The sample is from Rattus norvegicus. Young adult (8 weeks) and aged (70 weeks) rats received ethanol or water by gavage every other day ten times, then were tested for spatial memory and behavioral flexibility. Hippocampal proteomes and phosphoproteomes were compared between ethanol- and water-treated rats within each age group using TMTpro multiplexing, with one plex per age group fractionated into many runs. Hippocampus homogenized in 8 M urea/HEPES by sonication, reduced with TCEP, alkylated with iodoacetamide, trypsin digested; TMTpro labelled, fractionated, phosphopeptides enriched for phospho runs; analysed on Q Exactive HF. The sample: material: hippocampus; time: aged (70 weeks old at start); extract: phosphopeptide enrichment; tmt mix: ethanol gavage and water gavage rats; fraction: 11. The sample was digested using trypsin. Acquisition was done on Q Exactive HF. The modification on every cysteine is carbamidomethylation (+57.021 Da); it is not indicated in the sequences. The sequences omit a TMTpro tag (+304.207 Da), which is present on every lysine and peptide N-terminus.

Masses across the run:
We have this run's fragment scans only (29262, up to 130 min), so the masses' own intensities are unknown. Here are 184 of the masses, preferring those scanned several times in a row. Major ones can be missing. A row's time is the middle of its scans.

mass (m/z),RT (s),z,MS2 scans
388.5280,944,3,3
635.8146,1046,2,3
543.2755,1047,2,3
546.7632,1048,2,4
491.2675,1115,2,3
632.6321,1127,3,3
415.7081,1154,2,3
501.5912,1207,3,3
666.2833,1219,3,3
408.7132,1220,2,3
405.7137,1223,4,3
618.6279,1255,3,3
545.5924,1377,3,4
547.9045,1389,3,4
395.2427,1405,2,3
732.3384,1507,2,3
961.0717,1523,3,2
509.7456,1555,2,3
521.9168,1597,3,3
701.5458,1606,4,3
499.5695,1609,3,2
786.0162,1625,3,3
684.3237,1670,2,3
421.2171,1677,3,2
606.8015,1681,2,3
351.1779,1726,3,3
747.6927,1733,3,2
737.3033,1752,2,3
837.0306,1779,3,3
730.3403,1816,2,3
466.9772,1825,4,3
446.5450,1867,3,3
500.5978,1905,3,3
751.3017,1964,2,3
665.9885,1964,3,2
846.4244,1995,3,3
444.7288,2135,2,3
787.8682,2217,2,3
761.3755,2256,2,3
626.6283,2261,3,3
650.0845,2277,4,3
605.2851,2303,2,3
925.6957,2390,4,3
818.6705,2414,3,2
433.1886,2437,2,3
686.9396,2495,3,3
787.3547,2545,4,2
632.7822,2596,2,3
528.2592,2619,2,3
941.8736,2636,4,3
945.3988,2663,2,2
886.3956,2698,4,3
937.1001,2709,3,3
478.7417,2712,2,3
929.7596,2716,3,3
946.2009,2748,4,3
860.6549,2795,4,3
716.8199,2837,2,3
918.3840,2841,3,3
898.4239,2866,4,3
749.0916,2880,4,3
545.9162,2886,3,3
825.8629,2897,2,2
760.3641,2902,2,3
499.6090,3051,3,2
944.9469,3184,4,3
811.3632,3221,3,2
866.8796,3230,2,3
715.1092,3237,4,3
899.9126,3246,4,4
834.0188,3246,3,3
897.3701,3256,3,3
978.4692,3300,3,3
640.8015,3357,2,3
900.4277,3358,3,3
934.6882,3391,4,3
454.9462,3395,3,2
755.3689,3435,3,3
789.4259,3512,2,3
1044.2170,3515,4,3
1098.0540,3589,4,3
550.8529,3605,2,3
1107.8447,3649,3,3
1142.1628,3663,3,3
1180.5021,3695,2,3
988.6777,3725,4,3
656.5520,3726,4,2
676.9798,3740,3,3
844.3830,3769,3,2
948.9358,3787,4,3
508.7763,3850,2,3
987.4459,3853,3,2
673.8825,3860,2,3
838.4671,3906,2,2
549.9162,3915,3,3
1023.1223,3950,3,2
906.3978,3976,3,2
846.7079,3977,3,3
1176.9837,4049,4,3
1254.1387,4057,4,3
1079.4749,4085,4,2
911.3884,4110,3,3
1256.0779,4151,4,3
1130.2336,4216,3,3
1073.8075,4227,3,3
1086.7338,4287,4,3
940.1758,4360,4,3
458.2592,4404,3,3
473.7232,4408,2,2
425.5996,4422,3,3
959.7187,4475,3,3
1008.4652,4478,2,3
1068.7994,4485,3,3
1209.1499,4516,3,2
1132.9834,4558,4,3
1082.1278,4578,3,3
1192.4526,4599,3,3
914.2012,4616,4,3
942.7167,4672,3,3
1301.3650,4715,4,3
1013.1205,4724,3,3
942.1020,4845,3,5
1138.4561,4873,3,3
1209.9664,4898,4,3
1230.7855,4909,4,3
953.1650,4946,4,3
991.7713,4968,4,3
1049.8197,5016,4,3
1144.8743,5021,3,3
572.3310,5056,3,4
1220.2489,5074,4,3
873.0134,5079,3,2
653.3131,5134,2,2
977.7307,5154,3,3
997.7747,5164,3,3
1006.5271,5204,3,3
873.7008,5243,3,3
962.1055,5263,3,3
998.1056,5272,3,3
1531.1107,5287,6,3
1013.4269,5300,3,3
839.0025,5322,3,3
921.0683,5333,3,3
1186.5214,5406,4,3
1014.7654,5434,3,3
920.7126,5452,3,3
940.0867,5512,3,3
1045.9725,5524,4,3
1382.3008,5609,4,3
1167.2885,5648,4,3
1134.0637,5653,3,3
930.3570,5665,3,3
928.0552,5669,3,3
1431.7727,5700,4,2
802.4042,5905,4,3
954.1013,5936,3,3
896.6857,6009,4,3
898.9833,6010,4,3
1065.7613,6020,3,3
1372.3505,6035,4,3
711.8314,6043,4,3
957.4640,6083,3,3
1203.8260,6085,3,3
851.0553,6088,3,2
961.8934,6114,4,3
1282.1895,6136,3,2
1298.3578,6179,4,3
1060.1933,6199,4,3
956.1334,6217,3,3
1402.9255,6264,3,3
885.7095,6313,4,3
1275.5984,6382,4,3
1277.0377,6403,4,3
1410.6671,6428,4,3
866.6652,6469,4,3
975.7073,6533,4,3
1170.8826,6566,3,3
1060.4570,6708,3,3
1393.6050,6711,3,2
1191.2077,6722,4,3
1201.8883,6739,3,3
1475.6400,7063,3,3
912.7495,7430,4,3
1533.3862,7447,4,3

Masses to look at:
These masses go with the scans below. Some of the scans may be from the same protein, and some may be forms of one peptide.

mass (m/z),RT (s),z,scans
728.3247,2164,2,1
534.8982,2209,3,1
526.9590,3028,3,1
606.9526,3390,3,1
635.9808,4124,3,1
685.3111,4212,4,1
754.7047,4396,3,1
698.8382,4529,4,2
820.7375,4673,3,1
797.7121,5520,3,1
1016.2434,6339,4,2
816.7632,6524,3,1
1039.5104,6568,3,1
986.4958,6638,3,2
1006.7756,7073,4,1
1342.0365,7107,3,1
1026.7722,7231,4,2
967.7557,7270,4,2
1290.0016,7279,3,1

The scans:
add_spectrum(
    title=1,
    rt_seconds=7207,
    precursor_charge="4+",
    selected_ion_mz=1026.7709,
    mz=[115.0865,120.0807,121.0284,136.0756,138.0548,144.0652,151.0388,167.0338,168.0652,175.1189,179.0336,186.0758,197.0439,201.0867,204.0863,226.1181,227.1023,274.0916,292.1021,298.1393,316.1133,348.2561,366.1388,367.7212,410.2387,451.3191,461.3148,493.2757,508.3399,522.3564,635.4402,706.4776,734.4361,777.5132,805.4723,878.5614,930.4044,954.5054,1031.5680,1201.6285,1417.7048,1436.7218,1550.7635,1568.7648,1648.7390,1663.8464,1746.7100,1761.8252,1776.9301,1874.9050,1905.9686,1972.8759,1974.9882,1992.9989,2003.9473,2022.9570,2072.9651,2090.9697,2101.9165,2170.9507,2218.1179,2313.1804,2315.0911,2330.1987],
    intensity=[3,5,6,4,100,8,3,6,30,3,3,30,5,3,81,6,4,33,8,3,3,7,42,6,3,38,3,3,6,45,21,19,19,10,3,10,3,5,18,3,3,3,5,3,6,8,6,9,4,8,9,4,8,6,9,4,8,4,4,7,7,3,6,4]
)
Marked peaks: 451.3191 y1; 522.3564 y2; 635.4402 y3; 706.4776 y4; 777.5132 y5; 878.5614 y6; 461.3148 b1; 954.5054 b5; 1746.7100 b12; 930.4044 b13++; 1972.8759 b14; 2101.9165 b15; 1648.7390 b12-H3PO4; 1761.8252 b13-H3PO4; 1874.9050 b14-H3PO4; 2003.9473 b15-H3PO4; 2090.9697 b16-H3PO4; 2170.9507 b16-H2O; 316.1133 internal AED; 410.2387 internal PQLA
Peptide candidates:
1) RLS[Phospho]NVS[Phospho]SSGS[Phospho]INLLESPQLATLAEDVTAALAK: very low
2) RLS[Phospho]NVSS[Phospho]SGS[Phospho]INLLESPQLATLAEDVTAALAK: very low
3) RLS[Phospho]NVS[Phospho]S[Phospho]SGSINLLESPQLATLAEDVTAALAK: very low
4) RLS[Phospho]NVSSS[Phospho]GS[Phospho]INLLESPQLATLAEDVTAALAK: very low
The fragments leave the site open.

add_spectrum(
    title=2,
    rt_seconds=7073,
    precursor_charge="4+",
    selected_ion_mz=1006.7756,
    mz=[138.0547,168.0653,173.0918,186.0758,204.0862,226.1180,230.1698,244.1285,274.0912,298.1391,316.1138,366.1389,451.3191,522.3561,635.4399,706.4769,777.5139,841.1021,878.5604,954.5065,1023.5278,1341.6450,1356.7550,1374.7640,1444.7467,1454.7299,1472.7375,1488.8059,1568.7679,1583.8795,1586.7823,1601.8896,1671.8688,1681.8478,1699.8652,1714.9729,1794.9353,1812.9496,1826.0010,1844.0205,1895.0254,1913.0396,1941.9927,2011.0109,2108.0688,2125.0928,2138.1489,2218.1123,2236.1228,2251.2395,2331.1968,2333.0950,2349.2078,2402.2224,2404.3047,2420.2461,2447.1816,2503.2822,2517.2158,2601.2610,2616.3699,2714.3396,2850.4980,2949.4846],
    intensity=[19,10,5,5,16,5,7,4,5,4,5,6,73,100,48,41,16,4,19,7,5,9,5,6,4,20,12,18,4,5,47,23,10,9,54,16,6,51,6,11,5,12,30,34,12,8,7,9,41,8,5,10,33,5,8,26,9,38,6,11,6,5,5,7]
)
Marked peaks: 451.3191 y1; 522.3561 y2; 635.4399 y3; 706.4769 y4; 777.5139 y5; 878.5604 y6; 954.5065 b5; 1472.7375 b11; 1586.7823 b12; 1699.8652 b13; 1812.9496 b14; 1941.9927 b15; 2447.1816 b19; 1023.5278 b6-H2O; 1341.6450 b10-H2O; 1374.7640 b11-H3PO4; 1454.7299 b11-H2O; 1488.8059 b12-H3PO4; 1568.7679 b12-H2O; 1601.8896 b13-H3PO4; 1681.8478 b13-H2O; 1714.9729 b14-H3PO4; 1794.9353 b14-H2O; 1844.0205 b15-H3PO4; 2011.0109 b16-H3PO4; 2108.0688 b17-H3PO4; 2236.1228 b18-H3PO4; 2349.2078 b19-H3PO4; 2420.2461 b20-H3PO4; 2601.2610 b21-H2O; 2714.3396 b22-H2O; 2949.4846 b25-H3PO4; 1444.7467 a11; 1671.8688 a13; 173.0918 internal AT; 226.1180 internal PQ; 244.1285 internal TAA; 316.1138 internal AED
Peptide candidates:
1) RLS[Phospho]NVSSSGSINLLES[Phospho]PQLATLAEDVTAALAK: medium
2) RLSNVS[Phospho]SSGSINLLES[Phospho]PQLATLAEDVTAALAK: very low
3) RLSNVSS[Phospho]SGSINLLES[Phospho]PQLATLAEDVTAALAK: very low
4) RLSNVSSS[Phospho]GSINLLES[Phospho]PQLATLAEDVTAALAK: very low
The fragments leave the site open.

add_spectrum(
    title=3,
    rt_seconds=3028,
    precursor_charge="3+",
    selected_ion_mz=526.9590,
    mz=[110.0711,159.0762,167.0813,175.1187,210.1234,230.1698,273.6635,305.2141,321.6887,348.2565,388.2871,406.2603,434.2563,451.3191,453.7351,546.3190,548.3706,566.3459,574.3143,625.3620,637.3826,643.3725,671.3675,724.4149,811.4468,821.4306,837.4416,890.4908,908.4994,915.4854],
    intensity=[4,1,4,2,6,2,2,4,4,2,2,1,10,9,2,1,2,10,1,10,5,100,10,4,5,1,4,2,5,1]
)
Marked peaks: 451.3191 y1; 566.3459 y2; 637.3826 y3; 724.4149 y4; 811.4468 y5; 908.4994 y6; 434.2563 b1; 574.3143 b3; 671.3675 b4; 890.4908 y6-H2O; 837.4416 b6-H2O; 406.2603 a1; 546.3190 a3; 643.3725 a4; 305.2141 whole tag
Peptide candidates:
1) EAS[Dehydrated]PPSSADK: fairly high

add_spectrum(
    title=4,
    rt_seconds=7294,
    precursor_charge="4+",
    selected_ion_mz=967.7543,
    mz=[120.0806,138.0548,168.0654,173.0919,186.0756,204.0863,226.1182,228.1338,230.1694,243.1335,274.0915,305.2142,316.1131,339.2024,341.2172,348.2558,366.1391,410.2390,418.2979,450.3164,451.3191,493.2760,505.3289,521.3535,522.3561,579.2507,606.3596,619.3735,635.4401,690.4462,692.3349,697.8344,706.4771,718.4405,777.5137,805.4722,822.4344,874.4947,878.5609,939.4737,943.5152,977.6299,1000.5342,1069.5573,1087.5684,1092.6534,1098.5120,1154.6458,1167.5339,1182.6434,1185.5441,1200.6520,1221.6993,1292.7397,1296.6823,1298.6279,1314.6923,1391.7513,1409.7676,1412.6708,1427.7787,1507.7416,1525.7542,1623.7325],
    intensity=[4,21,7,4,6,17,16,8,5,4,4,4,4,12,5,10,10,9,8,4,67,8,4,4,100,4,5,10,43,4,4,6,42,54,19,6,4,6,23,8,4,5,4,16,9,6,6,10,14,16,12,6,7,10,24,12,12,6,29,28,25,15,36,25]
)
Marked peaks: 451.3191 y1; 522.3561 y2; 635.4401 y3; 706.4771 y4; 777.5137 y5; 878.5609 y6; 977.6299 y7; 1092.6534 y8; 1221.6993 y9; 1292.7397 y10; 418.2979 b1; 505.3289 b2; 619.3735 b3; 718.4405 b4; 805.4722 b5; 1623.7325 b12; 874.4947 b6-H3PO4; 1098.5120 b8-H3PO4; 1185.5441 b9-H3PO4; 1298.6279 b10-H3PO4; 1412.6708 b11-H3PO4; 1525.7542 b12-H3PO4; 690.4462 a4; 173.0919 internal AT; 226.1182 internal PQ; 228.1338 internal IN; 243.1335 internal LE; 316.1131 internal AED; 339.2024 internal PQL; 341.2172 internal INL; 410.2390 internal PQLA; 305.2142 whole tag
Peptide candidates:
1) LSNVSS[Phospho]S[Phospho]GSINLLESPQLATLAEDVTAALAK: low
2) LSNVSS[Phospho]SGS[Phospho]INLLESPQLATLAEDVTAALAK: very low
3) LSNVSSS[Phospho]GS[Phospho]INLLESPQLATLAEDVTAALAK: very low
The fragments leave the site open.

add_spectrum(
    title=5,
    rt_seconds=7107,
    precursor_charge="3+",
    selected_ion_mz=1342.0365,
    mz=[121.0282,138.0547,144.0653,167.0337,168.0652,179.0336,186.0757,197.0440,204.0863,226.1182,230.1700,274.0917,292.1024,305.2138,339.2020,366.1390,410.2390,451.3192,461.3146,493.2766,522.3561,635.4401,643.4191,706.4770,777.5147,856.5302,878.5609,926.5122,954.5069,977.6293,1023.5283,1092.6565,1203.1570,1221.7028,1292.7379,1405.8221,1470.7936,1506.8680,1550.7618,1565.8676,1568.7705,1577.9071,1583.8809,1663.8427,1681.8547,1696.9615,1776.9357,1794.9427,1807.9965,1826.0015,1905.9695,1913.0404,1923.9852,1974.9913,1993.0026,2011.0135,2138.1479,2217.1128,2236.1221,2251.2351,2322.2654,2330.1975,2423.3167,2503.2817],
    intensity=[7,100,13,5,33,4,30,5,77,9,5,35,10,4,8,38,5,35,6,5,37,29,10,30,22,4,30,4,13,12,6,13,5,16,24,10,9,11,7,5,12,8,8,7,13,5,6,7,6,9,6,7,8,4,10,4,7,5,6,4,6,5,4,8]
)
Marked peaks: 451.3192 y1; 522.3561 y2; 635.4401 y3; 706.4770 y4; 777.5147 y5; 878.5609 y6; 977.6293 y7; 1092.6565 y8; 1221.7028 y9; 1292.7379 y10; 1405.8221 y11; 1506.8680 y12; 1577.9071 y13; 461.3146 b1; 954.5069 b5; 643.4191 b3-H3PO4; 856.5302 b5-H3PO4; 1023.5283 b6-H3PO4; 1568.7705 b12-H3PO4; 1681.8547 b13-H3PO4; 1794.9427 b14-H3PO4; 1923.9852 b15-H3PO4; 2011.0135 b16-H3PO4; 2236.1221 b18-H3PO4; 926.5122 a5; 226.1182 internal PQ; 339.2020 internal PQL; 410.2390 internal PQLA; 305.2138 whole tag
Peptide candidates:
1) RLS[Phospho]NVS[Phospho]SSGSINLLESPQLATLAEDVTAALAK: very low
2) RLS[Phospho]NVSSSGS[Phospho]INLLESPQLATLAEDVTAALAK: very low
3) RLS[Phospho]NVSSS[Phospho]GSINLLESPQLATLAEDVTAALAK: very low
4) RLS[Phospho]NVSS[Phospho]SGSINLLESPQLATLAEDVTAALAK: very low
The fragments leave the site open.

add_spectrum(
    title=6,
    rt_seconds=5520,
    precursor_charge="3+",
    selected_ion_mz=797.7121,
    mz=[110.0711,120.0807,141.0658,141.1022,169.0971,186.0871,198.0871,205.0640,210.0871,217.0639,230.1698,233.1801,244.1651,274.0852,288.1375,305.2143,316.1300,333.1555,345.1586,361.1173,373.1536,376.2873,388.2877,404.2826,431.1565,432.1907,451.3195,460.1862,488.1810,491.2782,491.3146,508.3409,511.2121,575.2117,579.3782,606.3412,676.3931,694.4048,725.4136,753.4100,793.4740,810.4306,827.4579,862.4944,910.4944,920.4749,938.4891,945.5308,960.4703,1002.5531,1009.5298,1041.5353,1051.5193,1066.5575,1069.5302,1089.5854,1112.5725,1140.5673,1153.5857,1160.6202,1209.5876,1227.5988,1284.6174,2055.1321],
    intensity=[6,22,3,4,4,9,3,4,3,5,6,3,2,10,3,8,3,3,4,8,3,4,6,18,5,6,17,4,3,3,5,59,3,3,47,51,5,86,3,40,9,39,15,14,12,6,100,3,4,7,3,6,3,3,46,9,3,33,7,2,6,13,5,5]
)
Marked peaks: 451.3195 y1; 508.3409 y2; 579.3782 y3; 694.4048 y4; 793.4740 y5; 960.4703 y6; 404.2826 b1; 491.3146 b2; 606.3412 b3; 753.4100 b4; 810.4306 b5; 938.4891 b6; 1069.5302 b7; 1140.5673 b8; 1227.5988 b9; 1284.6174 b10; 676.3931 y4-H2O; 862.4944 y6-H3PO4; 1009.5298 y7-H3PO4; 1066.5575 y8-H3PO4; 1153.5857 y9-H3PO4; 920.4749 b6-H2O; 1051.5193 b7-H2O; 1209.5876 b9-H2O; 376.2873 a1; 725.4136 a4; 910.4944 a6; 1041.5353 a7; 1112.5725 a8; 186.0871 internal GQ; 205.0640 internal GM[Oxidation]; 333.1555 internal FGQ; 120.0807 imm. F; 305.2143 whole tag
Peptide candidates:
1) VSDFGQMASGM[Oxidation]S[Phospho]VDAGK: high

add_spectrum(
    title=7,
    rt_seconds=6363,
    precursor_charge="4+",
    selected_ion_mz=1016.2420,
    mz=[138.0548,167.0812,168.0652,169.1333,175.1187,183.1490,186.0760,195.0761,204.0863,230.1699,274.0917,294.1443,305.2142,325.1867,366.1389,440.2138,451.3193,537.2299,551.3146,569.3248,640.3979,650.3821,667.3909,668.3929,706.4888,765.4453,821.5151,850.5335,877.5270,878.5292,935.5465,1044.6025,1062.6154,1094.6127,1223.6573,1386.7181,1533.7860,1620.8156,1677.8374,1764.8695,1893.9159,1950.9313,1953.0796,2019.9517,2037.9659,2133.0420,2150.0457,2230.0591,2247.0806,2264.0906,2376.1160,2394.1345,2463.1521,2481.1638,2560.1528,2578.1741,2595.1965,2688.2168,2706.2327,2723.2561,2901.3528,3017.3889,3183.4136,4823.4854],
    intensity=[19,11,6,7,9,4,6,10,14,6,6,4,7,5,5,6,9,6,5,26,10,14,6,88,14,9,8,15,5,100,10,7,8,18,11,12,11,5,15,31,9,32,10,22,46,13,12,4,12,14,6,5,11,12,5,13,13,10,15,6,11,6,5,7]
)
Marked peaks: 175.1187 y1; 706.4888 y3; 821.5151 y4; 1094.6127 y7; 1223.6573 y8; 1386.7181 y9; 1533.7860 y10; 1620.8156 y11; 1677.8374 y12; 1764.8695 y13; 1893.9159 y14; 1950.9313 y15; 569.3248 b2; 668.3929 b3; 765.4453 b4; 878.5292 b5; 1062.6154 b7; 2019.9517 y16-H3PO4; 2133.0420 y17-H3PO4; 2247.0806 y18-H3PO4; 2376.1160 y19-H3PO4; 2463.1521 y20-H3PO4; 2578.1741 y21-H3PO4; 2706.2327 y22-H3PO4; 551.3146 b2-H2O; 650.3821 b3-H2O; 1044.6025 b7-H2O; 640.3979 a3; 850.5335 a5; 325.1867 internal PVQ; 440.2138 internal PVQD; 305.2142 whole tag
Peptide candidates:
1) YTVPLPSPVQDSENLS[Phospho]GESGSFYEGTDDKVR: low
2) YTVPLPSPVQDS[Phospho]ENLSGESGSFYEGTDDKVR: very low
The fragments leave the site open.

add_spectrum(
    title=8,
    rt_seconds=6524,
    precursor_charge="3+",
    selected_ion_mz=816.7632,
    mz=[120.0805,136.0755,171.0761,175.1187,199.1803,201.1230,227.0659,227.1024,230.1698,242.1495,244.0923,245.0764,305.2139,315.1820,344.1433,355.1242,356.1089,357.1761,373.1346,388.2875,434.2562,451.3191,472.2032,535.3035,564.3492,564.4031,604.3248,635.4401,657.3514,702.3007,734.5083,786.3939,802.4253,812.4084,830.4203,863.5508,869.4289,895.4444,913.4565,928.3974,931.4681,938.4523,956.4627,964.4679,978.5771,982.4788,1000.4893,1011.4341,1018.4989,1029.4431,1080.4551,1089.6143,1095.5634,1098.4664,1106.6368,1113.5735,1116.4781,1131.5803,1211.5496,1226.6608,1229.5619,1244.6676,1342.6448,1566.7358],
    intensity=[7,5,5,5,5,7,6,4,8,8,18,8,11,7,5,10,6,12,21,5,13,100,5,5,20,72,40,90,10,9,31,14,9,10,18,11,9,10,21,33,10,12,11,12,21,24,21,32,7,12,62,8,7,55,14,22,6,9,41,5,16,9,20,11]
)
Marked peaks: 451.3191 y1; 564.4031 y2; 635.4401 y3; 734.5083 y4; 863.5508 y5; 978.5771 y6; 1106.6368 y7; 434.2562 b1; 535.3035 b2; 702.3007 b3; 928.3974 b5; 1029.4431 b6; 1116.4781 b7; 1229.5619 b8; 1342.6448 b9; 1089.6143 y7-NH3; 604.3248 b3-H3PO4; 830.4203 b5-H3PO4; 931.4681 b6-H3PO4; 1011.4341 b6-H2O; 1018.4989 b7-H3PO4; 1098.4664 b7-H2O; 1131.5803 b8-H3PO4; 1211.5496 b8-H2O; 1244.6676 b9-H3PO4; 201.1230 internal SL; 227.0659 internal DE-H2O; 227.1024 internal PE; 242.1495 internal IQ; 244.0923 internal QD; 245.0764 internal DE; 344.1433 internal DEV; 355.1242 internal QDE-H2O; 357.1761 internal IQD; 373.1346 internal QDE; 472.2032 internal QDEV; 305.2139 whole tag
Peptide candidates:
1) ETS[Phospho]PETSLIQDEVALK: high

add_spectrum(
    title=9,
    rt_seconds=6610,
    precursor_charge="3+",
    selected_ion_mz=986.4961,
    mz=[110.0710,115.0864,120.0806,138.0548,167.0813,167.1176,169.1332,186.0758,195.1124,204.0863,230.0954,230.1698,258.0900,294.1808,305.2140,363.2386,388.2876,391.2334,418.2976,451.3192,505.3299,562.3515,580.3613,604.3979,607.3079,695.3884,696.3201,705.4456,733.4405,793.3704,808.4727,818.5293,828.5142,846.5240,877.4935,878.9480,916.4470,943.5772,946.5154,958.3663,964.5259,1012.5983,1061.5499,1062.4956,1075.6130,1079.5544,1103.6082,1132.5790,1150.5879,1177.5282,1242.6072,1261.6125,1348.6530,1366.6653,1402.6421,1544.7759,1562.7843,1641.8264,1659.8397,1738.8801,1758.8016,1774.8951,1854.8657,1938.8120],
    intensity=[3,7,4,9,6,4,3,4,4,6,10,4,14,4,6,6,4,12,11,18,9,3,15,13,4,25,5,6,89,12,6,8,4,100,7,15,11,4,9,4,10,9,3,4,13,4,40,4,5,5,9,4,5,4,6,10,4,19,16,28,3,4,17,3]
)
Marked peaks: 451.3192 y1; 580.3613 y2; 695.3884 y3; 808.4727 y4; 1062.4956 y6; 1177.5282 y7; 1854.8657 y14; 418.2976 b1; 505.3299 b2; 604.3979 b3; 733.4405 b4; 846.5240 b5; 943.5772 b6; 1103.6082 b7; 562.3515 y2-H2O; 877.4935 y5-H3PO4; 964.5259 y6-H3PO4; 1079.5544 y7-H3PO4; 1150.5879 y8-H3PO4; 1366.6653 y10-H3PO4; 1562.7843 y12-H3PO4; 1659.8397 y13-H3PO4; 878.9480 y14-H3PO4++; 828.5142 b5-H2O; 705.4456 a4; 818.5293 a5; 1075.6130 a7; 167.1176 internal PP-CO; 195.1124 internal PP; 230.0954 internal PC-CO; 258.0900 internal PC; 294.1808 internal PPV; 391.2334 internal PPPV; 607.3079 internal PPPVSE; 305.2140 whole tag
Peptide candidates:
1) LSVEIPCPPPVSEADSS[Phospho]IDEK: fairly high
2) LSVEIPCPPPVSEADS[Phospho]SIDEK: very low
The fragments leave the site open.

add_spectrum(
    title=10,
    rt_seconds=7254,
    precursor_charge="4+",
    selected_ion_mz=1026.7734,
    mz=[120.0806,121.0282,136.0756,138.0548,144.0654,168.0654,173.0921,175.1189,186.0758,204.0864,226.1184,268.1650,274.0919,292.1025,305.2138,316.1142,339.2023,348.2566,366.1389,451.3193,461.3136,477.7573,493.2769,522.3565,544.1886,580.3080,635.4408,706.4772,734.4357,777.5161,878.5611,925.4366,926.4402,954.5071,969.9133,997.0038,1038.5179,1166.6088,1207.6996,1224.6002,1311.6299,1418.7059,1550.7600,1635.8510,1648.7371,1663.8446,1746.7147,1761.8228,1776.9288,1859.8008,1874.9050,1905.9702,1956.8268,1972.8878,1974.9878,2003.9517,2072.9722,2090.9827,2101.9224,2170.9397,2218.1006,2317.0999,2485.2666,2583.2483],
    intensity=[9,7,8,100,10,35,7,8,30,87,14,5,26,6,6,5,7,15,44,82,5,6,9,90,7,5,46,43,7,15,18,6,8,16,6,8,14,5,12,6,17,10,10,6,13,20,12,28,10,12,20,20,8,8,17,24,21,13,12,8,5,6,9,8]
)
Marked peaks: 451.3193 y1; 522.3565 y2; 635.4408 y3; 706.4772 y4; 777.5161 y5; 878.5611 y6; 461.3136 b1; 954.5071 b5; 477.7573 b5++; 1746.7147 b12; 1859.8008 b13; 1972.8878 b14; 2101.9224 b15; 1648.7371 b12-H3PO4; 1761.8228 b13-H3PO4; 1874.9050 b14-H3PO4; 2003.9517 b15-H3PO4; 2090.9827 b16-H3PO4; 2170.9397 b16-H2O; 173.0921 internal AT; 226.1184 internal PQ; 316.1142 internal AED; 339.2023 internal PQL; 305.2138 whole tag
Peptide candidates:
1) RLS[Phospho]NVSS[Phospho]SGS[Phospho]INLLESPQLATLAEDVTAALAK: very low
2) RLS[Phospho]NVSSS[Phospho]GS[Phospho]INLLESPQLATLAEDVTAALAK: very low
3) RLS[Phospho]NVS[Phospho]SSGS[Phospho]INLLESPQLATLAEDVTAALAK: very low
4) RLS[Phospho]NVSS[Phospho]S[Phospho]GSINLLESPQLATLAEDVTAALAK: very low
The fragments leave the site open.

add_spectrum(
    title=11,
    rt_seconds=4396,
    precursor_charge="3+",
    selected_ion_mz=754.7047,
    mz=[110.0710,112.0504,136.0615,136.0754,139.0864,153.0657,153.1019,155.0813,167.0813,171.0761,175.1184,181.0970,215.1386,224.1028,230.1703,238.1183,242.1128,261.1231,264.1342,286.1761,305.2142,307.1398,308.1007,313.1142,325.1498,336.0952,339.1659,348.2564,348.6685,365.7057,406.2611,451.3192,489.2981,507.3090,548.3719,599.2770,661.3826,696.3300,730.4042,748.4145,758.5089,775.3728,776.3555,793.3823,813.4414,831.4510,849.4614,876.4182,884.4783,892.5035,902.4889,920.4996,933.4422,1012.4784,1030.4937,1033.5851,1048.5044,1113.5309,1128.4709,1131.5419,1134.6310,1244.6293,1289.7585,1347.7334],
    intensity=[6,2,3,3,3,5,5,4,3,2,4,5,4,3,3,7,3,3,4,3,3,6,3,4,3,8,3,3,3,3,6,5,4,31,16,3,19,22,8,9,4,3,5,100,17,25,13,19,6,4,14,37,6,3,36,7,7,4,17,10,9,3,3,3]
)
Marked peaks: 175.1184 y1; 599.2770 y5; 696.3300 y6; 348.6685 y6++; 793.3823 y7; 1128.4709 y10; 406.2611 b1; 507.3090 b2; 661.3826 b4; 748.4145 b5; 849.4614 b6; 920.4996 b7; 1033.5851 b8; 1134.6310 b9; 775.3728 y7-H2O; 776.3555 y7-NH3; 876.4182 y8-H3PO4; 933.4422 y9-H3PO4; 1030.4937 y10-H3PO4; 1131.5419 y11-H3PO4; 1244.6293 y12-H3PO4; 489.2981 b2-H2O; 730.4042 b5-H2O; 831.4510 b6-H2O; 902.4889 b7-H2O; 892.5035 a7; 155.0813 internal PG; 215.1386 internal IT; 224.1028 internal PGS-H2O; 242.1128 internal PGS; 286.1761 internal TAI; 336.0952 internal PGT[Phospho]; 136.0754 imm. Y; 305.2142 whole tag
Peptide candidates:
1) TTPGSTAITPGT[Phospho]PPSYSSR: high

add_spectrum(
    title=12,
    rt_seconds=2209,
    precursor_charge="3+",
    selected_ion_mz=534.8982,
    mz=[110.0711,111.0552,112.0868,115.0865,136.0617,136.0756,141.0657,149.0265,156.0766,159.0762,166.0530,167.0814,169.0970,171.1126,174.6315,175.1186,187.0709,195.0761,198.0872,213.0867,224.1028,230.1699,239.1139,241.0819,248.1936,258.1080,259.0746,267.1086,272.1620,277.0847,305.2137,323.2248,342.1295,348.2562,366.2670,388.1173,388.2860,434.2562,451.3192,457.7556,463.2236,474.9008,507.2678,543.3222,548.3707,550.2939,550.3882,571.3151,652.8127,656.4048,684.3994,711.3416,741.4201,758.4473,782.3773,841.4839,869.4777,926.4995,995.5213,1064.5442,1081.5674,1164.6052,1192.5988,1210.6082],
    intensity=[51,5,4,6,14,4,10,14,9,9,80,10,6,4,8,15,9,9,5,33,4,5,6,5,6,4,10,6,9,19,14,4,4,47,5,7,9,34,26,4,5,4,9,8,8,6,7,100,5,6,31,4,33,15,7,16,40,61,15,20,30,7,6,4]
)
Marked peaks: 166.0530 y1; 434.2562 b1; 571.3151 b2; 684.3994 b3; 741.4201 b4; 869.4777 b5; 926.4995 b6; 507.2678 b7++; 277.0847 y2-H2O; 995.5213 b7-H2O; 1210.6082 b9-H3PO4; 543.3222 a2; 656.4048 a3; 841.4839 a5; 171.1126 internal LG; 258.1080 internal QE; 110.0711 imm. H; 305.2137 whole tag
Peptide candidates:
1) EHLGQGSS[Phospho]QEM[Oxidation]: fairly high
2) EHLGQGS[Phospho]SQEM[Oxidation]: very low
The fragments leave the site open.

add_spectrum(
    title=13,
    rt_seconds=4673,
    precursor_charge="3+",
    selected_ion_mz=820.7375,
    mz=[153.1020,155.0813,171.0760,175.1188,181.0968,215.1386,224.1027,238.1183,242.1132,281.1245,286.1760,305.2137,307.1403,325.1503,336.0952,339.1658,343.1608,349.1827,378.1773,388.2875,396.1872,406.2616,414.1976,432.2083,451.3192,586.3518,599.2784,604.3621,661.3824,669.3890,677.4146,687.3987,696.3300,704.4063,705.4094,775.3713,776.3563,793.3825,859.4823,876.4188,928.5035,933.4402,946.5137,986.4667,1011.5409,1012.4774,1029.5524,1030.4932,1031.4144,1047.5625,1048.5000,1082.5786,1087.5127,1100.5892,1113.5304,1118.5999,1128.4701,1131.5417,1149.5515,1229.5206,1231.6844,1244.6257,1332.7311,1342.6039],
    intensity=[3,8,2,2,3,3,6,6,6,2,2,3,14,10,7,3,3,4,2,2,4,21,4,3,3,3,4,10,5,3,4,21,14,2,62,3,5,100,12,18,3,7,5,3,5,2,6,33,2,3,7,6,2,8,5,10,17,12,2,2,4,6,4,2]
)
Against scan 11, this peptide measures about 198.10 Da heavier. The peaks in common include that scan's b1, y1, y5, y6, y7 and y10. Shifted by that mass: scan 11's b2 to 705.4094 (b4 here), b4 to 859.4823 (b6 here), b5 to 946.5137 (b7 here), b6 to 1047.5625 (b8 here), b7 to 1118.5999 (b9 here).
Marked peaks: 175.1188 y1; 349.1827 y3; 599.2784 y5; 696.3300 y6; 793.3825 y7; 1031.4144 y9; 1128.4701 y10; 1229.5206 y11; 1342.6039 y12; 406.2616 b1; 604.3621 b3; 705.4094 b4; 859.4823 b6; 946.5137 b7; 1047.5625 b8; 1118.5999 b9; 1231.6844 b10; 1332.7311 b11; 775.3713 y7-H2O; 776.3563 y7-NH3; 876.4188 y8-H3PO4; 933.4402 y9-H3PO4; 1030.4932 y10-H3PO4; 1131.5417 y11-H3PO4; 1244.6257 y12-H3PO4; 586.3518 b3-H2O; 687.3987 b4-H2O; 928.5035 b7-H2O; 1029.5524 b8-H2O; 1100.5892 b9-H2O; 677.4146 a4; 155.0813 internal PG; 215.1386 internal IT; 224.1027 internal PGS-H2O; 242.1132 internal PGS; 286.1760 internal TAI; 336.0952 internal PGT[Phospho]; 343.1608 internal TPGS; 414.1976 internal PGSTA; 305.2137 whole tag
Peptide candidates:
1) TPTTPGSTAITPGT[Phospho]PPSYSSR: high

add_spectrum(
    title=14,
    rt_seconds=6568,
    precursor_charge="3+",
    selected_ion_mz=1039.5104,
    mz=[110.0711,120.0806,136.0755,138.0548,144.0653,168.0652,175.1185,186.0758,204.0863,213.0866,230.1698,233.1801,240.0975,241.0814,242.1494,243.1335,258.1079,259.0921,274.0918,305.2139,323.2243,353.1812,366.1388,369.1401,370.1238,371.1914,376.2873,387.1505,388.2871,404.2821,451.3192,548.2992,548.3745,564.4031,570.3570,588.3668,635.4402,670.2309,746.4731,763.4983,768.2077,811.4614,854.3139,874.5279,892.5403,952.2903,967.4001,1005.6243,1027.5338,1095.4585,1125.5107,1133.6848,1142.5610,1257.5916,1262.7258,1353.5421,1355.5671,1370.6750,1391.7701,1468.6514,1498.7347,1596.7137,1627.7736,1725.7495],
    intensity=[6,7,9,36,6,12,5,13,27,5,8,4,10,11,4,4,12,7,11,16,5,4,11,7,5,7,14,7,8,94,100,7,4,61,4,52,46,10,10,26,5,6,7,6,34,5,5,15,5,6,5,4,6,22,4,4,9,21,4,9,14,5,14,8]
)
Marked peaks: 451.3192 y1; 564.4031 y2; 635.4402 y3; 763.4983 y4; 892.5403 y5; 1005.6243 y6; 1133.6848 y7; 1262.7258 y8; 1391.7701 y9; 404.2821 b1; 588.3668 b3; 1125.5107 b8; 1355.5671 b10; 1468.6514 b11; 1596.7137 b12; 1725.7495 b13; 746.4731 y4-NH3; 874.5279 y5-H2O; 570.3570 b3-H2O; 811.4614 b6-H3PO4; 1027.5338 b8-H3PO4; 1142.5610 b9-H3PO4; 1257.5916 b10-H3PO4; 1370.6750 b11-H3PO4; 1498.7347 b12-H3PO4; 1627.7736 b13-H3PO4; 376.2873 a1; 240.0975 internal QE-H2O; 241.0814 internal EE-H2O; 242.1494 internal LQ; 243.1335 internal LE; 258.1079 internal QE; 259.0921 internal EE; 353.1812 internal LQE-H2O; 369.1401 internal QEE-H2O; 371.1914 internal LQE; 387.1505 internal QEE; 305.2139 whole tag
Peptide candidates:
1) VPSPGS[Phospho]SEDDLQEEEQLEQAIK: medium
2) VPSPGSS[Phospho]EDDLQEEEQLEQAIK: very low
The fragments leave the site open.

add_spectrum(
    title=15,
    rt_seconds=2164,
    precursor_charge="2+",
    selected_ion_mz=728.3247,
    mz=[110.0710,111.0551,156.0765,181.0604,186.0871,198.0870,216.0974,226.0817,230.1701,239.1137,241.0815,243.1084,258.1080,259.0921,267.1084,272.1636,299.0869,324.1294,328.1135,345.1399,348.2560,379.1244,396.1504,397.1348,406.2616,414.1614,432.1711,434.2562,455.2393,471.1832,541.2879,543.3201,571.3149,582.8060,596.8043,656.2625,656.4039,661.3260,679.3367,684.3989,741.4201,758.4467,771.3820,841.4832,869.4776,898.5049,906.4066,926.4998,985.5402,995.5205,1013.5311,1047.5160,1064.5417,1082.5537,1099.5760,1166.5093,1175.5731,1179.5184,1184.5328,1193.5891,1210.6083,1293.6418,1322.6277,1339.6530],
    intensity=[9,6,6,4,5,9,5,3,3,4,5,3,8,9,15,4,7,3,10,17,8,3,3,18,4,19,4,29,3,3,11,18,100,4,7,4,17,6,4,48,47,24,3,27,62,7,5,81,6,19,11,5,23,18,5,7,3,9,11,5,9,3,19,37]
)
Against scan 12, the neutral mass is about 147.04 Da lighter. Shared peaks include scan 12's b1, b2, b3, b4, b5 and b6.
Marked peaks: 434.2562 b1; 571.3149 b2; 684.3989 b3; 741.4201 b4; 869.4776 b5; 926.4998 b6; 1013.5311 b7; 258.1080 y2-H2O; 259.0921 y2-NH3; 345.1399 y3-H3PO4; 432.1711 y4-H3PO4; 455.2393 b6-NH3++; 995.5205 b7-H2O; 1082.5537 b8-H3PO4; 1210.6083 b9-H3PO4; 406.2616 a1; 543.3201 a2; 656.4039 a3; 841.4832 a5; 898.5049 a6; 985.5402 a7; 679.3367 parent-H3PO4++; 186.0871 internal GQ; 243.1084 internal GQG; 110.0710 imm. H
Peptide candidates:
1) EHLGQGSS[Phospho]QE: high

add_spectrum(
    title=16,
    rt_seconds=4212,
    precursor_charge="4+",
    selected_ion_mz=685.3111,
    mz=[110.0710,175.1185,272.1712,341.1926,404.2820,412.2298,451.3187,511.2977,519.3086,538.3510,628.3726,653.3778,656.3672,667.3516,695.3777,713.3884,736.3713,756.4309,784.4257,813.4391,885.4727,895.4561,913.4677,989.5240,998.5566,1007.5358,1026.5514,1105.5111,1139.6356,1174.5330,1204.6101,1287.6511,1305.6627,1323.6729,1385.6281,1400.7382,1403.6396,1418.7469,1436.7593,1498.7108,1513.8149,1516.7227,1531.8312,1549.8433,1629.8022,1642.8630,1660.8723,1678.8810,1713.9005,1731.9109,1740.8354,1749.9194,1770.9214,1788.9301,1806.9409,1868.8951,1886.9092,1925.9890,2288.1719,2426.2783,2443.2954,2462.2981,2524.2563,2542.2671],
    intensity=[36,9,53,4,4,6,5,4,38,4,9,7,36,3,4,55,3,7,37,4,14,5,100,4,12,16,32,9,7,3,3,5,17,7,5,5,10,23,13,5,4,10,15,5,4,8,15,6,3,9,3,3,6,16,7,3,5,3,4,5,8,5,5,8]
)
Marked peaks: 175.1185 y1; 272.1712 y2; 404.2820 b1; 519.3086 b2; 656.3672 b3; 713.3884 b4; 784.4257 b5; 913.4677 b6; 1026.5514 b7; 1139.6356 b8; 341.1926 y3-H3PO4; 412.2298 y4-H3PO4; 511.2977 y5-H3PO4; 1105.5111 y10-H3PO4; 695.3777 b4-H2O; 895.4561 b6-H2O; 628.3726 a3; 756.4309 a5; 885.4727 a6; 998.5566 a7; 110.0710 imm. H
Peptide candidates:
1) VDHGAEIITQS[Phospho]PSRSS[Phospho]VAS[Phospho]PR: very low
2) VDHGAEIITQS[Phospho]PSRS[Phospho]SVAS[Phospho]PR: very low
3) VDHGAEIITQS[Phospho]PS[Phospho]RSSVAS[Phospho]PR: very low
The fragments leave the site open.

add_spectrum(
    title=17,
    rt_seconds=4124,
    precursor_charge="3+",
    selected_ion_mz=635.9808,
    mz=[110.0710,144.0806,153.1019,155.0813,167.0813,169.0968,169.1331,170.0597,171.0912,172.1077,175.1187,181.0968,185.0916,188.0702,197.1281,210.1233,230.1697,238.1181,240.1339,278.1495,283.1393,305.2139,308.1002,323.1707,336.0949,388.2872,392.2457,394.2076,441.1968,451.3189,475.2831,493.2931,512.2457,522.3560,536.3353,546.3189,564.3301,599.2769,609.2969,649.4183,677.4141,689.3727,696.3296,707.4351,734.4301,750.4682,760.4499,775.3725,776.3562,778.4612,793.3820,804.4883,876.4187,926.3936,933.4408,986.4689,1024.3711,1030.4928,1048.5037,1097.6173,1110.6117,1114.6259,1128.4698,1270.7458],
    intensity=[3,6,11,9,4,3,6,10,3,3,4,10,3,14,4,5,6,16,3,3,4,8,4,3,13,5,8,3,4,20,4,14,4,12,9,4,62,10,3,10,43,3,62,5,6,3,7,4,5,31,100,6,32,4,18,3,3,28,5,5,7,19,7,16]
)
Compared with scan 11, this peptide measures about 356.17 Da lighter. The peaks in common include scan 11's y1, y5, y6, y7 and y10. Moved by the same mass: that scan's b5 to 392.2457 (b1 here), b6 to 493.2931 (b2 here), b7 to 564.3301 (b3 here), b8 to 677.4141 (b4 here), b9 to 778.4612 (b5 here).
Marked peaks: 175.1187 y1; 512.2457 y4; 599.2769 y5; 696.3296 y6; 793.3820 y7; 1128.4698 y10; 392.2457 b1; 493.2931 b2; 564.3301 b3; 677.4141 b4; 778.4612 b5; 775.3725 y7-H2O; 776.3562 y7-NH3; 876.4187 y8-H3PO4; 933.4408 y9-H3PO4; 1030.4928 y10-H3PO4; 475.2831 b2-H2O; 546.3189 b3-H2O; 760.4499 b5-H2O; 536.3353 a3; 649.4183 a4; 750.4682 a5; 155.0813 internal PG; 167.0813 internal PS-H2O; 185.0916 internal PS; 336.0949 internal PGT[Phospho]; 305.2139 whole tag
Peptide candidates:
1) STAITPGT[Phospho]PPSYSSR: high

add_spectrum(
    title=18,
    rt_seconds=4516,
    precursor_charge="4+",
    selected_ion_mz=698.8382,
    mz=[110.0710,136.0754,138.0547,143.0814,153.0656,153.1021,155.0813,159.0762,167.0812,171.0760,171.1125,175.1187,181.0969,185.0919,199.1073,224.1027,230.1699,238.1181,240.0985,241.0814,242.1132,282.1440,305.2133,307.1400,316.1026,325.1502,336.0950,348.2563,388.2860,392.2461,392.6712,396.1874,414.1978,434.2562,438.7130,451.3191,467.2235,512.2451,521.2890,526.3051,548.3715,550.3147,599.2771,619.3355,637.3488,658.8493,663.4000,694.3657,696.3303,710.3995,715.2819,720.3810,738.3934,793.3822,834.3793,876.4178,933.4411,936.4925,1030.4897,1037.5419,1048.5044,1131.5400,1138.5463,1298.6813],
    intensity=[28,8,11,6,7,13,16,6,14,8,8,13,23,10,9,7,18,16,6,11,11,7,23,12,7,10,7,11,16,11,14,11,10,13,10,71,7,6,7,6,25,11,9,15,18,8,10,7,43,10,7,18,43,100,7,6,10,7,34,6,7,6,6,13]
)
Relative to scan 13, this peptide measures about 332.13 Da heavier. Recurring here: that scan's y1, y5, y6 and y7. Moved by the same mass: scan 13's b1 to 738.3934 (b5 here), b3 to 936.4925 (b7 here), b4 to 1037.5419 (b8 here).
Marked peaks: 175.1187 y1; 512.2451 y4; 599.2771 y5; 696.3303 y6; 793.3822 y7; 392.2461 b1; 550.3147 b3; 637.3488 b4; 738.3934 b5; 936.4925 b7; 1037.5419 b8; 876.4178 y8-H3PO4; 438.7130 y8-H3PO4++; 933.4411 y9-H3PO4; 467.2235 y9-H3PO4++; 1030.4897 y10-H3PO4; 1131.5400 y11-H3PO4; 619.3355 b4-H2O; 720.3810 b5-H2O; 710.3995 a5; 155.0813 internal PG; 159.0762 internal GT; 167.0812 internal PS-H2O; 171.1125 internal TP-CO; 181.0969 internal TP-H2O; 185.0919 internal PS; 199.1073 internal TP; 224.1027 internal PGS-H2O; 242.1132 internal PGS; 282.1440 internal PPS; 336.0950 internal PGT[Phospho]; 414.1978 internal PGSTA; 136.0754 imm. Y; 305.2133 whole tag
Peptide candidates:
1) SGTSTPTTPGSTAITPGT[Phospho]PPSYSSR: high

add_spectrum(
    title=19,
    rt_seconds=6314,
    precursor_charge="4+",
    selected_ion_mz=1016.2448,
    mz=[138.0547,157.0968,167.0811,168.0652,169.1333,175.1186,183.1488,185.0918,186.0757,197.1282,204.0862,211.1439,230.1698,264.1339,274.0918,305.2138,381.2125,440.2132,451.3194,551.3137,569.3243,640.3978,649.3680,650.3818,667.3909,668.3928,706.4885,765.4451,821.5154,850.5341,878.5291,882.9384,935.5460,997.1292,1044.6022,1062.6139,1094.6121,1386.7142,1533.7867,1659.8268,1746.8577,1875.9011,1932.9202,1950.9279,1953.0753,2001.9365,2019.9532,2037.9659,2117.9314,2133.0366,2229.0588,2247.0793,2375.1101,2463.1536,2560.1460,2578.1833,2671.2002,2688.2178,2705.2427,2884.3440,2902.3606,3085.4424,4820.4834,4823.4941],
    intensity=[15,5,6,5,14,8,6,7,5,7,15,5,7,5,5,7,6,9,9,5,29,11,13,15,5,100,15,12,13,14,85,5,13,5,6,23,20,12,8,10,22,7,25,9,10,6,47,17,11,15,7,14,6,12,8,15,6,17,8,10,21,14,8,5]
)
Marked peaks: 175.1186 y1; 706.4885 y3; 821.5154 y4; 1094.6121 y7; 1386.7142 y9; 1533.7867 y10; 2117.9314 y16; 569.3243 b2; 668.3928 b3; 765.4451 b4; 878.5291 b5; 1062.6139 b7; 1659.8268 y12-H3PO4; 1746.8577 y13-H3PO4; 1875.9011 y14-H3PO4; 1932.9202 y15-H3PO4; 2019.9532 y16-H3PO4; 2133.0366 y17-H3PO4; 2247.0793 y18-H3PO4; 2463.1536 y20-H3PO4; 2578.1833 y21-H3PO4; 2902.3606 y24-H3PO4; 551.3137 b2-H2O; 650.3818 b3-H2O; 1044.6022 b7-H2O; 640.3978 a3; 850.5341 a5; 157.0968 internal PS-CO; 167.0811 internal PS-H2O; 169.1333 internal VP-CO; 183.1488 internal PL-CO; 185.0918 internal PS; 197.1282 internal VP; 211.1439 internal PL; 381.2125 internal PSPV; 440.2132 internal PVQD; 305.2138 whole tag
Peptide candidates:
1) YTVPLPSPVQDSENLSGESGS[Phospho]FYEGTDDKVR: medium
2) YTVPLPSPVQDSENLSGES[Phospho]GSFYEGTDDKVR: very low
3) YTVPLPSPVQDSENLS[Phospho]GESGSFYEGTDDKVR: very low
The fragments leave the site open.

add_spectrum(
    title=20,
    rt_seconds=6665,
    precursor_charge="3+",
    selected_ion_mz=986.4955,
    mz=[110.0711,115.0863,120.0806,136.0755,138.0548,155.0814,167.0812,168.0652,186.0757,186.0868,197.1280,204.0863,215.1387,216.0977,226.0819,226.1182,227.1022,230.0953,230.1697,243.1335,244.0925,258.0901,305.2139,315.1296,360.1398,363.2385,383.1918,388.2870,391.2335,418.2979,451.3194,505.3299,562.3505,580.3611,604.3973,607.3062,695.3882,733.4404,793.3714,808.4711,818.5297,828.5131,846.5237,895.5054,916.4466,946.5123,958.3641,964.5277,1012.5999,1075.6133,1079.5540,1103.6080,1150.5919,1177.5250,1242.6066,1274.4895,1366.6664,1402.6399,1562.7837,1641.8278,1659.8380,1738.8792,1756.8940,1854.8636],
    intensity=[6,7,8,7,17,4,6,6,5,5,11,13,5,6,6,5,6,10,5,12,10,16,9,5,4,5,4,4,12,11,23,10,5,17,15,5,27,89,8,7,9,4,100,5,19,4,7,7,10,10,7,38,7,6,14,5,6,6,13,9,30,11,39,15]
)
The same precursor as scan 9. A modification may sit on another residue here, which would move the fragments between the two sites. The peaks in common include scan 9's b5, b7, y1, y2, y3, y4, y7 and y14.
Marked peaks: 451.3194 y1; 580.3611 y2; 695.3882 y3; 808.4711 y4; 895.5054 y5; 1177.5250 y7; 1854.8636 y14; 418.2979 b1; 505.3299 b2; 604.3973 b3; 733.4404 b4; 846.5237 b5; 1103.6080 b7; 562.3505 y2-H2O; 964.5277 y6-H3PO4; 1079.5540 y7-H3PO4; 1150.5919 y8-H3PO4; 1366.6664 y10-H3PO4; 1562.7837 y12-H3PO4; 1659.8380 y13-H3PO4; 1756.8940 y14-H3PO4; 828.5131 b5-H2O; 818.5297 a5; 1075.6133 a7; 197.1280 internal PV; 215.1387 internal EI-CO; 230.0953 internal PC-CO; 243.1335 internal EI; 258.0901 internal PC; 391.2335 internal PPPV; 607.3062 internal PPPVSE; 305.2139 whole tag
Peptide candidates:
1) LSVEIPCPPPVSEADS[Phospho]SIDEK: fairly high
2) LSVEIPCPPPVSEADSS[Phospho]IDEK: very low
The fragments leave the site open.

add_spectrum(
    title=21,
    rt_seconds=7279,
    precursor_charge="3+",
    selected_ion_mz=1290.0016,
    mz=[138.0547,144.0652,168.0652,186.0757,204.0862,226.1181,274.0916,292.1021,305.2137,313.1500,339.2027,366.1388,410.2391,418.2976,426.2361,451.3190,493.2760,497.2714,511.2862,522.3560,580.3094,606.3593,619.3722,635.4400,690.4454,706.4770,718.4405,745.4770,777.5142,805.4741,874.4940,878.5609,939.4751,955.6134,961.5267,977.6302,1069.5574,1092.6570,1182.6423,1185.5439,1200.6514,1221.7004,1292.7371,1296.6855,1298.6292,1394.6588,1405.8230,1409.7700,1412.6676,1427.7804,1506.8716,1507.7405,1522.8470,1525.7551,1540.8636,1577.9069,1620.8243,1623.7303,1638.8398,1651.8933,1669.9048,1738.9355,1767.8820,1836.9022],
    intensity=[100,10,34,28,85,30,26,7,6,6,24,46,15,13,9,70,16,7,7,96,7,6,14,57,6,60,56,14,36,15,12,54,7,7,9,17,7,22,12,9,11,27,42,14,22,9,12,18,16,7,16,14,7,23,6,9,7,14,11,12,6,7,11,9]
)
Marked peaks: 451.3190 y1; 522.3560 y2; 635.4400 y3; 706.4770 y4; 777.5142 y5; 878.5609 y6; 977.6302 y7; 1092.6570 y8; 1221.7004 y9; 1292.7371 y10; 1405.8230 y11; 1506.8716 y12; 1577.9069 y13; 418.2976 b1; 619.3722 b3; 718.4405 b4; 805.4741 b5; 1623.7303 b12; 874.4940 b6-H3PO4; 961.5267 b7-H3PO4; 1185.5439 b9-H3PO4; 1298.6292 b10-H3PO4; 1412.6676 b11-H3PO4; 1525.7551 b12-H3PO4; 1638.8398 b13-H3PO4; 1767.8820 b14-H3PO4; 690.4454 a4; 226.1181 internal PQ; 313.1500 internal SPQ; 339.2027 internal PQL; 410.2391 internal PQLA; 426.2361 internal SPQL; 511.2862 internal PQLAT; 305.2137 whole tag
Peptide candidates:
1) LSNVSS[Phospho]SGS[Phospho]INLLESPQLATLAEDVTAALAK: low
2) LSNVSSS[Phospho]GS[Phospho]INLLESPQLATLAEDVTAALAK: low
The fragments leave the site open.

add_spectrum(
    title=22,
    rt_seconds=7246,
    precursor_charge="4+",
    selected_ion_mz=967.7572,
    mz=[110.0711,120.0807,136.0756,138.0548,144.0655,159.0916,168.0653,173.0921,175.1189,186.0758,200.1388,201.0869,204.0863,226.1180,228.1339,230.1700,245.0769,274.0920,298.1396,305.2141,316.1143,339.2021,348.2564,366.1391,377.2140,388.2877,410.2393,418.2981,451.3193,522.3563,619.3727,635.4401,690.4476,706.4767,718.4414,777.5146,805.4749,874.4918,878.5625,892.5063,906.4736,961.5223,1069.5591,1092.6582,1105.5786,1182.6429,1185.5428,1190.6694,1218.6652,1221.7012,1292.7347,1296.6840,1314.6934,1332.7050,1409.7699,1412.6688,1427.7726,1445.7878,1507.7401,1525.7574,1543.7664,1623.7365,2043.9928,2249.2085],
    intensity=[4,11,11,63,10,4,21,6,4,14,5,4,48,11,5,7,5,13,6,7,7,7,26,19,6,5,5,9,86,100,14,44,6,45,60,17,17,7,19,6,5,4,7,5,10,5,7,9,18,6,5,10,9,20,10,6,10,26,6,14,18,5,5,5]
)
Marked peaks: 451.3193 y1; 522.3563 y2; 635.4401 y3; 706.4767 y4; 777.5146 y5; 878.5625 y6; 1092.6582 y8; 1221.7012 y9; 1292.7347 y10; 418.2981 b1; 619.3727 b3; 718.4414 b4; 805.4749 b5; 892.5063 b6; 1543.7664 b12; 874.4918 b6-H2O; 961.5223 b7-H3PO4; 1105.5786 b9-H3PO4; 1185.5428 b9-H2O; 1218.6652 b10-H3PO4; 1332.7050 b11-H3PO4; 1412.6688 b11-H2O; 1445.7878 b12-H3PO4; 1525.7574 b12-H2O; 690.4476 a4; 173.0921 internal AT; 200.1388 internal IN-CO; 201.0869 internal AE; 226.1180 internal PQ; 228.1339 internal IN; 245.0769 internal ED; 316.1143 internal AED; 339.2021 internal PQL; 410.2393 internal PQLA; 305.2141 whole tag
Peptide candidates:
1) LSNVSSS[Phospho]GSINLLES[Phospho]PQLATLAEDVTAALAK: medium
2) LSNVSSSGS[Phospho]INLLES[Phospho]PQLATLAEDVTAALAK: very low
3) LSNVSSS[Phospho]GSINLLESPQLAT[Phospho]LAEDVTAALAK: very low
The fragments leave the site open.

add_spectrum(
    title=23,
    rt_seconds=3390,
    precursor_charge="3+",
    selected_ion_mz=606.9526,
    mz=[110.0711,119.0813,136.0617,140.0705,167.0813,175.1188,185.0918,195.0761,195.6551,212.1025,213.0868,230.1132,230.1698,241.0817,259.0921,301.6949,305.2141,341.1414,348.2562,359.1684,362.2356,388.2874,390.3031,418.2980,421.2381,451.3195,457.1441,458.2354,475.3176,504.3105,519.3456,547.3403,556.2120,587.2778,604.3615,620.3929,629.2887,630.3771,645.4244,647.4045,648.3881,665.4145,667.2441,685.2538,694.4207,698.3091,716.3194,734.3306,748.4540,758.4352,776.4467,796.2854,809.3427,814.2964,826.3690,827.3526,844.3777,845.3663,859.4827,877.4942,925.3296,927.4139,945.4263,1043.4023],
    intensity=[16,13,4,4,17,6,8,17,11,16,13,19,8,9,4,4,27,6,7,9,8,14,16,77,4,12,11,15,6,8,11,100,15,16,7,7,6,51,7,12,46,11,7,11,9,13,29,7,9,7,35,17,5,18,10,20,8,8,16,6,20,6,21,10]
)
Marked peaks: 457.1441 y3; 556.2120 y4; 685.2538 y5; 814.2964 y6; 1043.4023 y8; 418.2980 b1; 547.3403 b2; 648.3881 b3; 776.4467 b4; 877.4942 b5; 359.1684 y3-H3PO4; 458.2354 y4-H3PO4; 587.2778 y5-H3PO4; 667.2441 y5-H2O; 716.3194 y6-H3PO4; 796.2854 y6-H2O; 844.3777 y7-H3PO4; 925.3296 y7-NH3; 945.4263 y8-H3PO4; 630.3771 b3-H2O; 758.4352 b4-H2O; 859.4827 b5-H2O; 390.3031 a1; 519.3456 a2; 620.3929 a3; 748.4540 a4; 212.1025 internal TQ-H2O; 230.1132 internal TQ; 241.0817 internal EE-H2O; 259.0921 internal EE; 305.2141 whole tag
Peptide candidates:
1) IETQTQEEVRDS[Phospho]: high

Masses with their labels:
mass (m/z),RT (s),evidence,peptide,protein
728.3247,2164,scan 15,EHLGQGSS[Phospho]QE,Scg2
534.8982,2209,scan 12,EHLGQGSS[Phospho]QEM[Oxidation] (site uncertain),Scg2
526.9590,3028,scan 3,EAS[Dehydrated]PPSSADK,Map2
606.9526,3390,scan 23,IETQTQEEVRDS[Phospho],Scg2
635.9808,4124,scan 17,STAITPGT[Phospho]PPSYSSR,Map2
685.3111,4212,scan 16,VDHGAEIITQS[Phospho]PSRSS[Phospho]VAS[Phospho]PR (only a guess),"Map2, if the peptide is right"
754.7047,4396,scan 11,TTPGSTAITPGT[Phospho]PPSYSSR,Map2
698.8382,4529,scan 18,SGTSTPTTPGSTAITPGT[Phospho]PPSYSSR,Map2
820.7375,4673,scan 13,TPTTPGSTAITPGT[Phospho]PPSYSSR,Map2
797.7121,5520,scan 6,VSDFGQMASGM[Oxidation]S[Phospho]VDAGK,Map2
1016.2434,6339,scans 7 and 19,YTVPLPSPVQDSENLSGESGS[Phospho]FYEGTDDKVR (site uncertain),Map2
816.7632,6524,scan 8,ETS[Phospho]PETSLIQDEVALK,Map2
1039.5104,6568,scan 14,VPSPGS[Phospho]SEDDLQEEEQLEQAIK (site uncertain),Scg2
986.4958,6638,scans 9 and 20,LSVEIPCPPPVSEADS[Phospho]SIDEK (site uncertain),Map2
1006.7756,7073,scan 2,RLS[Phospho]NVSSSGSINLLES[Phospho]PQLATLAEDVTAALAK (site uncertain),Map2
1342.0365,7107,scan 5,RLS[Phospho]NVS[Phospho]SSGSINLLESPQLATLAEDVTAALAK (site uncertain),Map2
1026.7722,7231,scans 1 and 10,RLS[Phospho]NVSS[Phospho]SGS[Phospho]INLLESPQLATLAEDVTAALAK (only a guess),"Map2, if the peptide is right"
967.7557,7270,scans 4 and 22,LSNVSSS[Phospho]GSINLLES[Phospho]PQLATLAEDVTAALAK (site uncertain),Map2
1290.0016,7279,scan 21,LSNVSS[Phospho]SGS[Phospho]INLLESPQLATLAEDVTAALAK (site uncertain),Map2

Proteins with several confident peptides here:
- Scans 2, 3, 4, 5, 6, 7, 8, 9, 11, 13, 17, 18, 19, 20, 21 and 22: 11 peptides of Microtubule-associated protein 2 (Map2, P15146). These scans cover residues 878-908, 937-946, 1057-1073, 1160-1196, 1594-1618 and 1827-1858 of its 1861 residues. Scans 1, 10 and 16 may belong here too.
- Scans 12, 14, 15 and 23: 4 peptides of Secretogranin-2 (Scg2, P10362). These scans cover residues 259-270 and 529-561 of its 619 residues.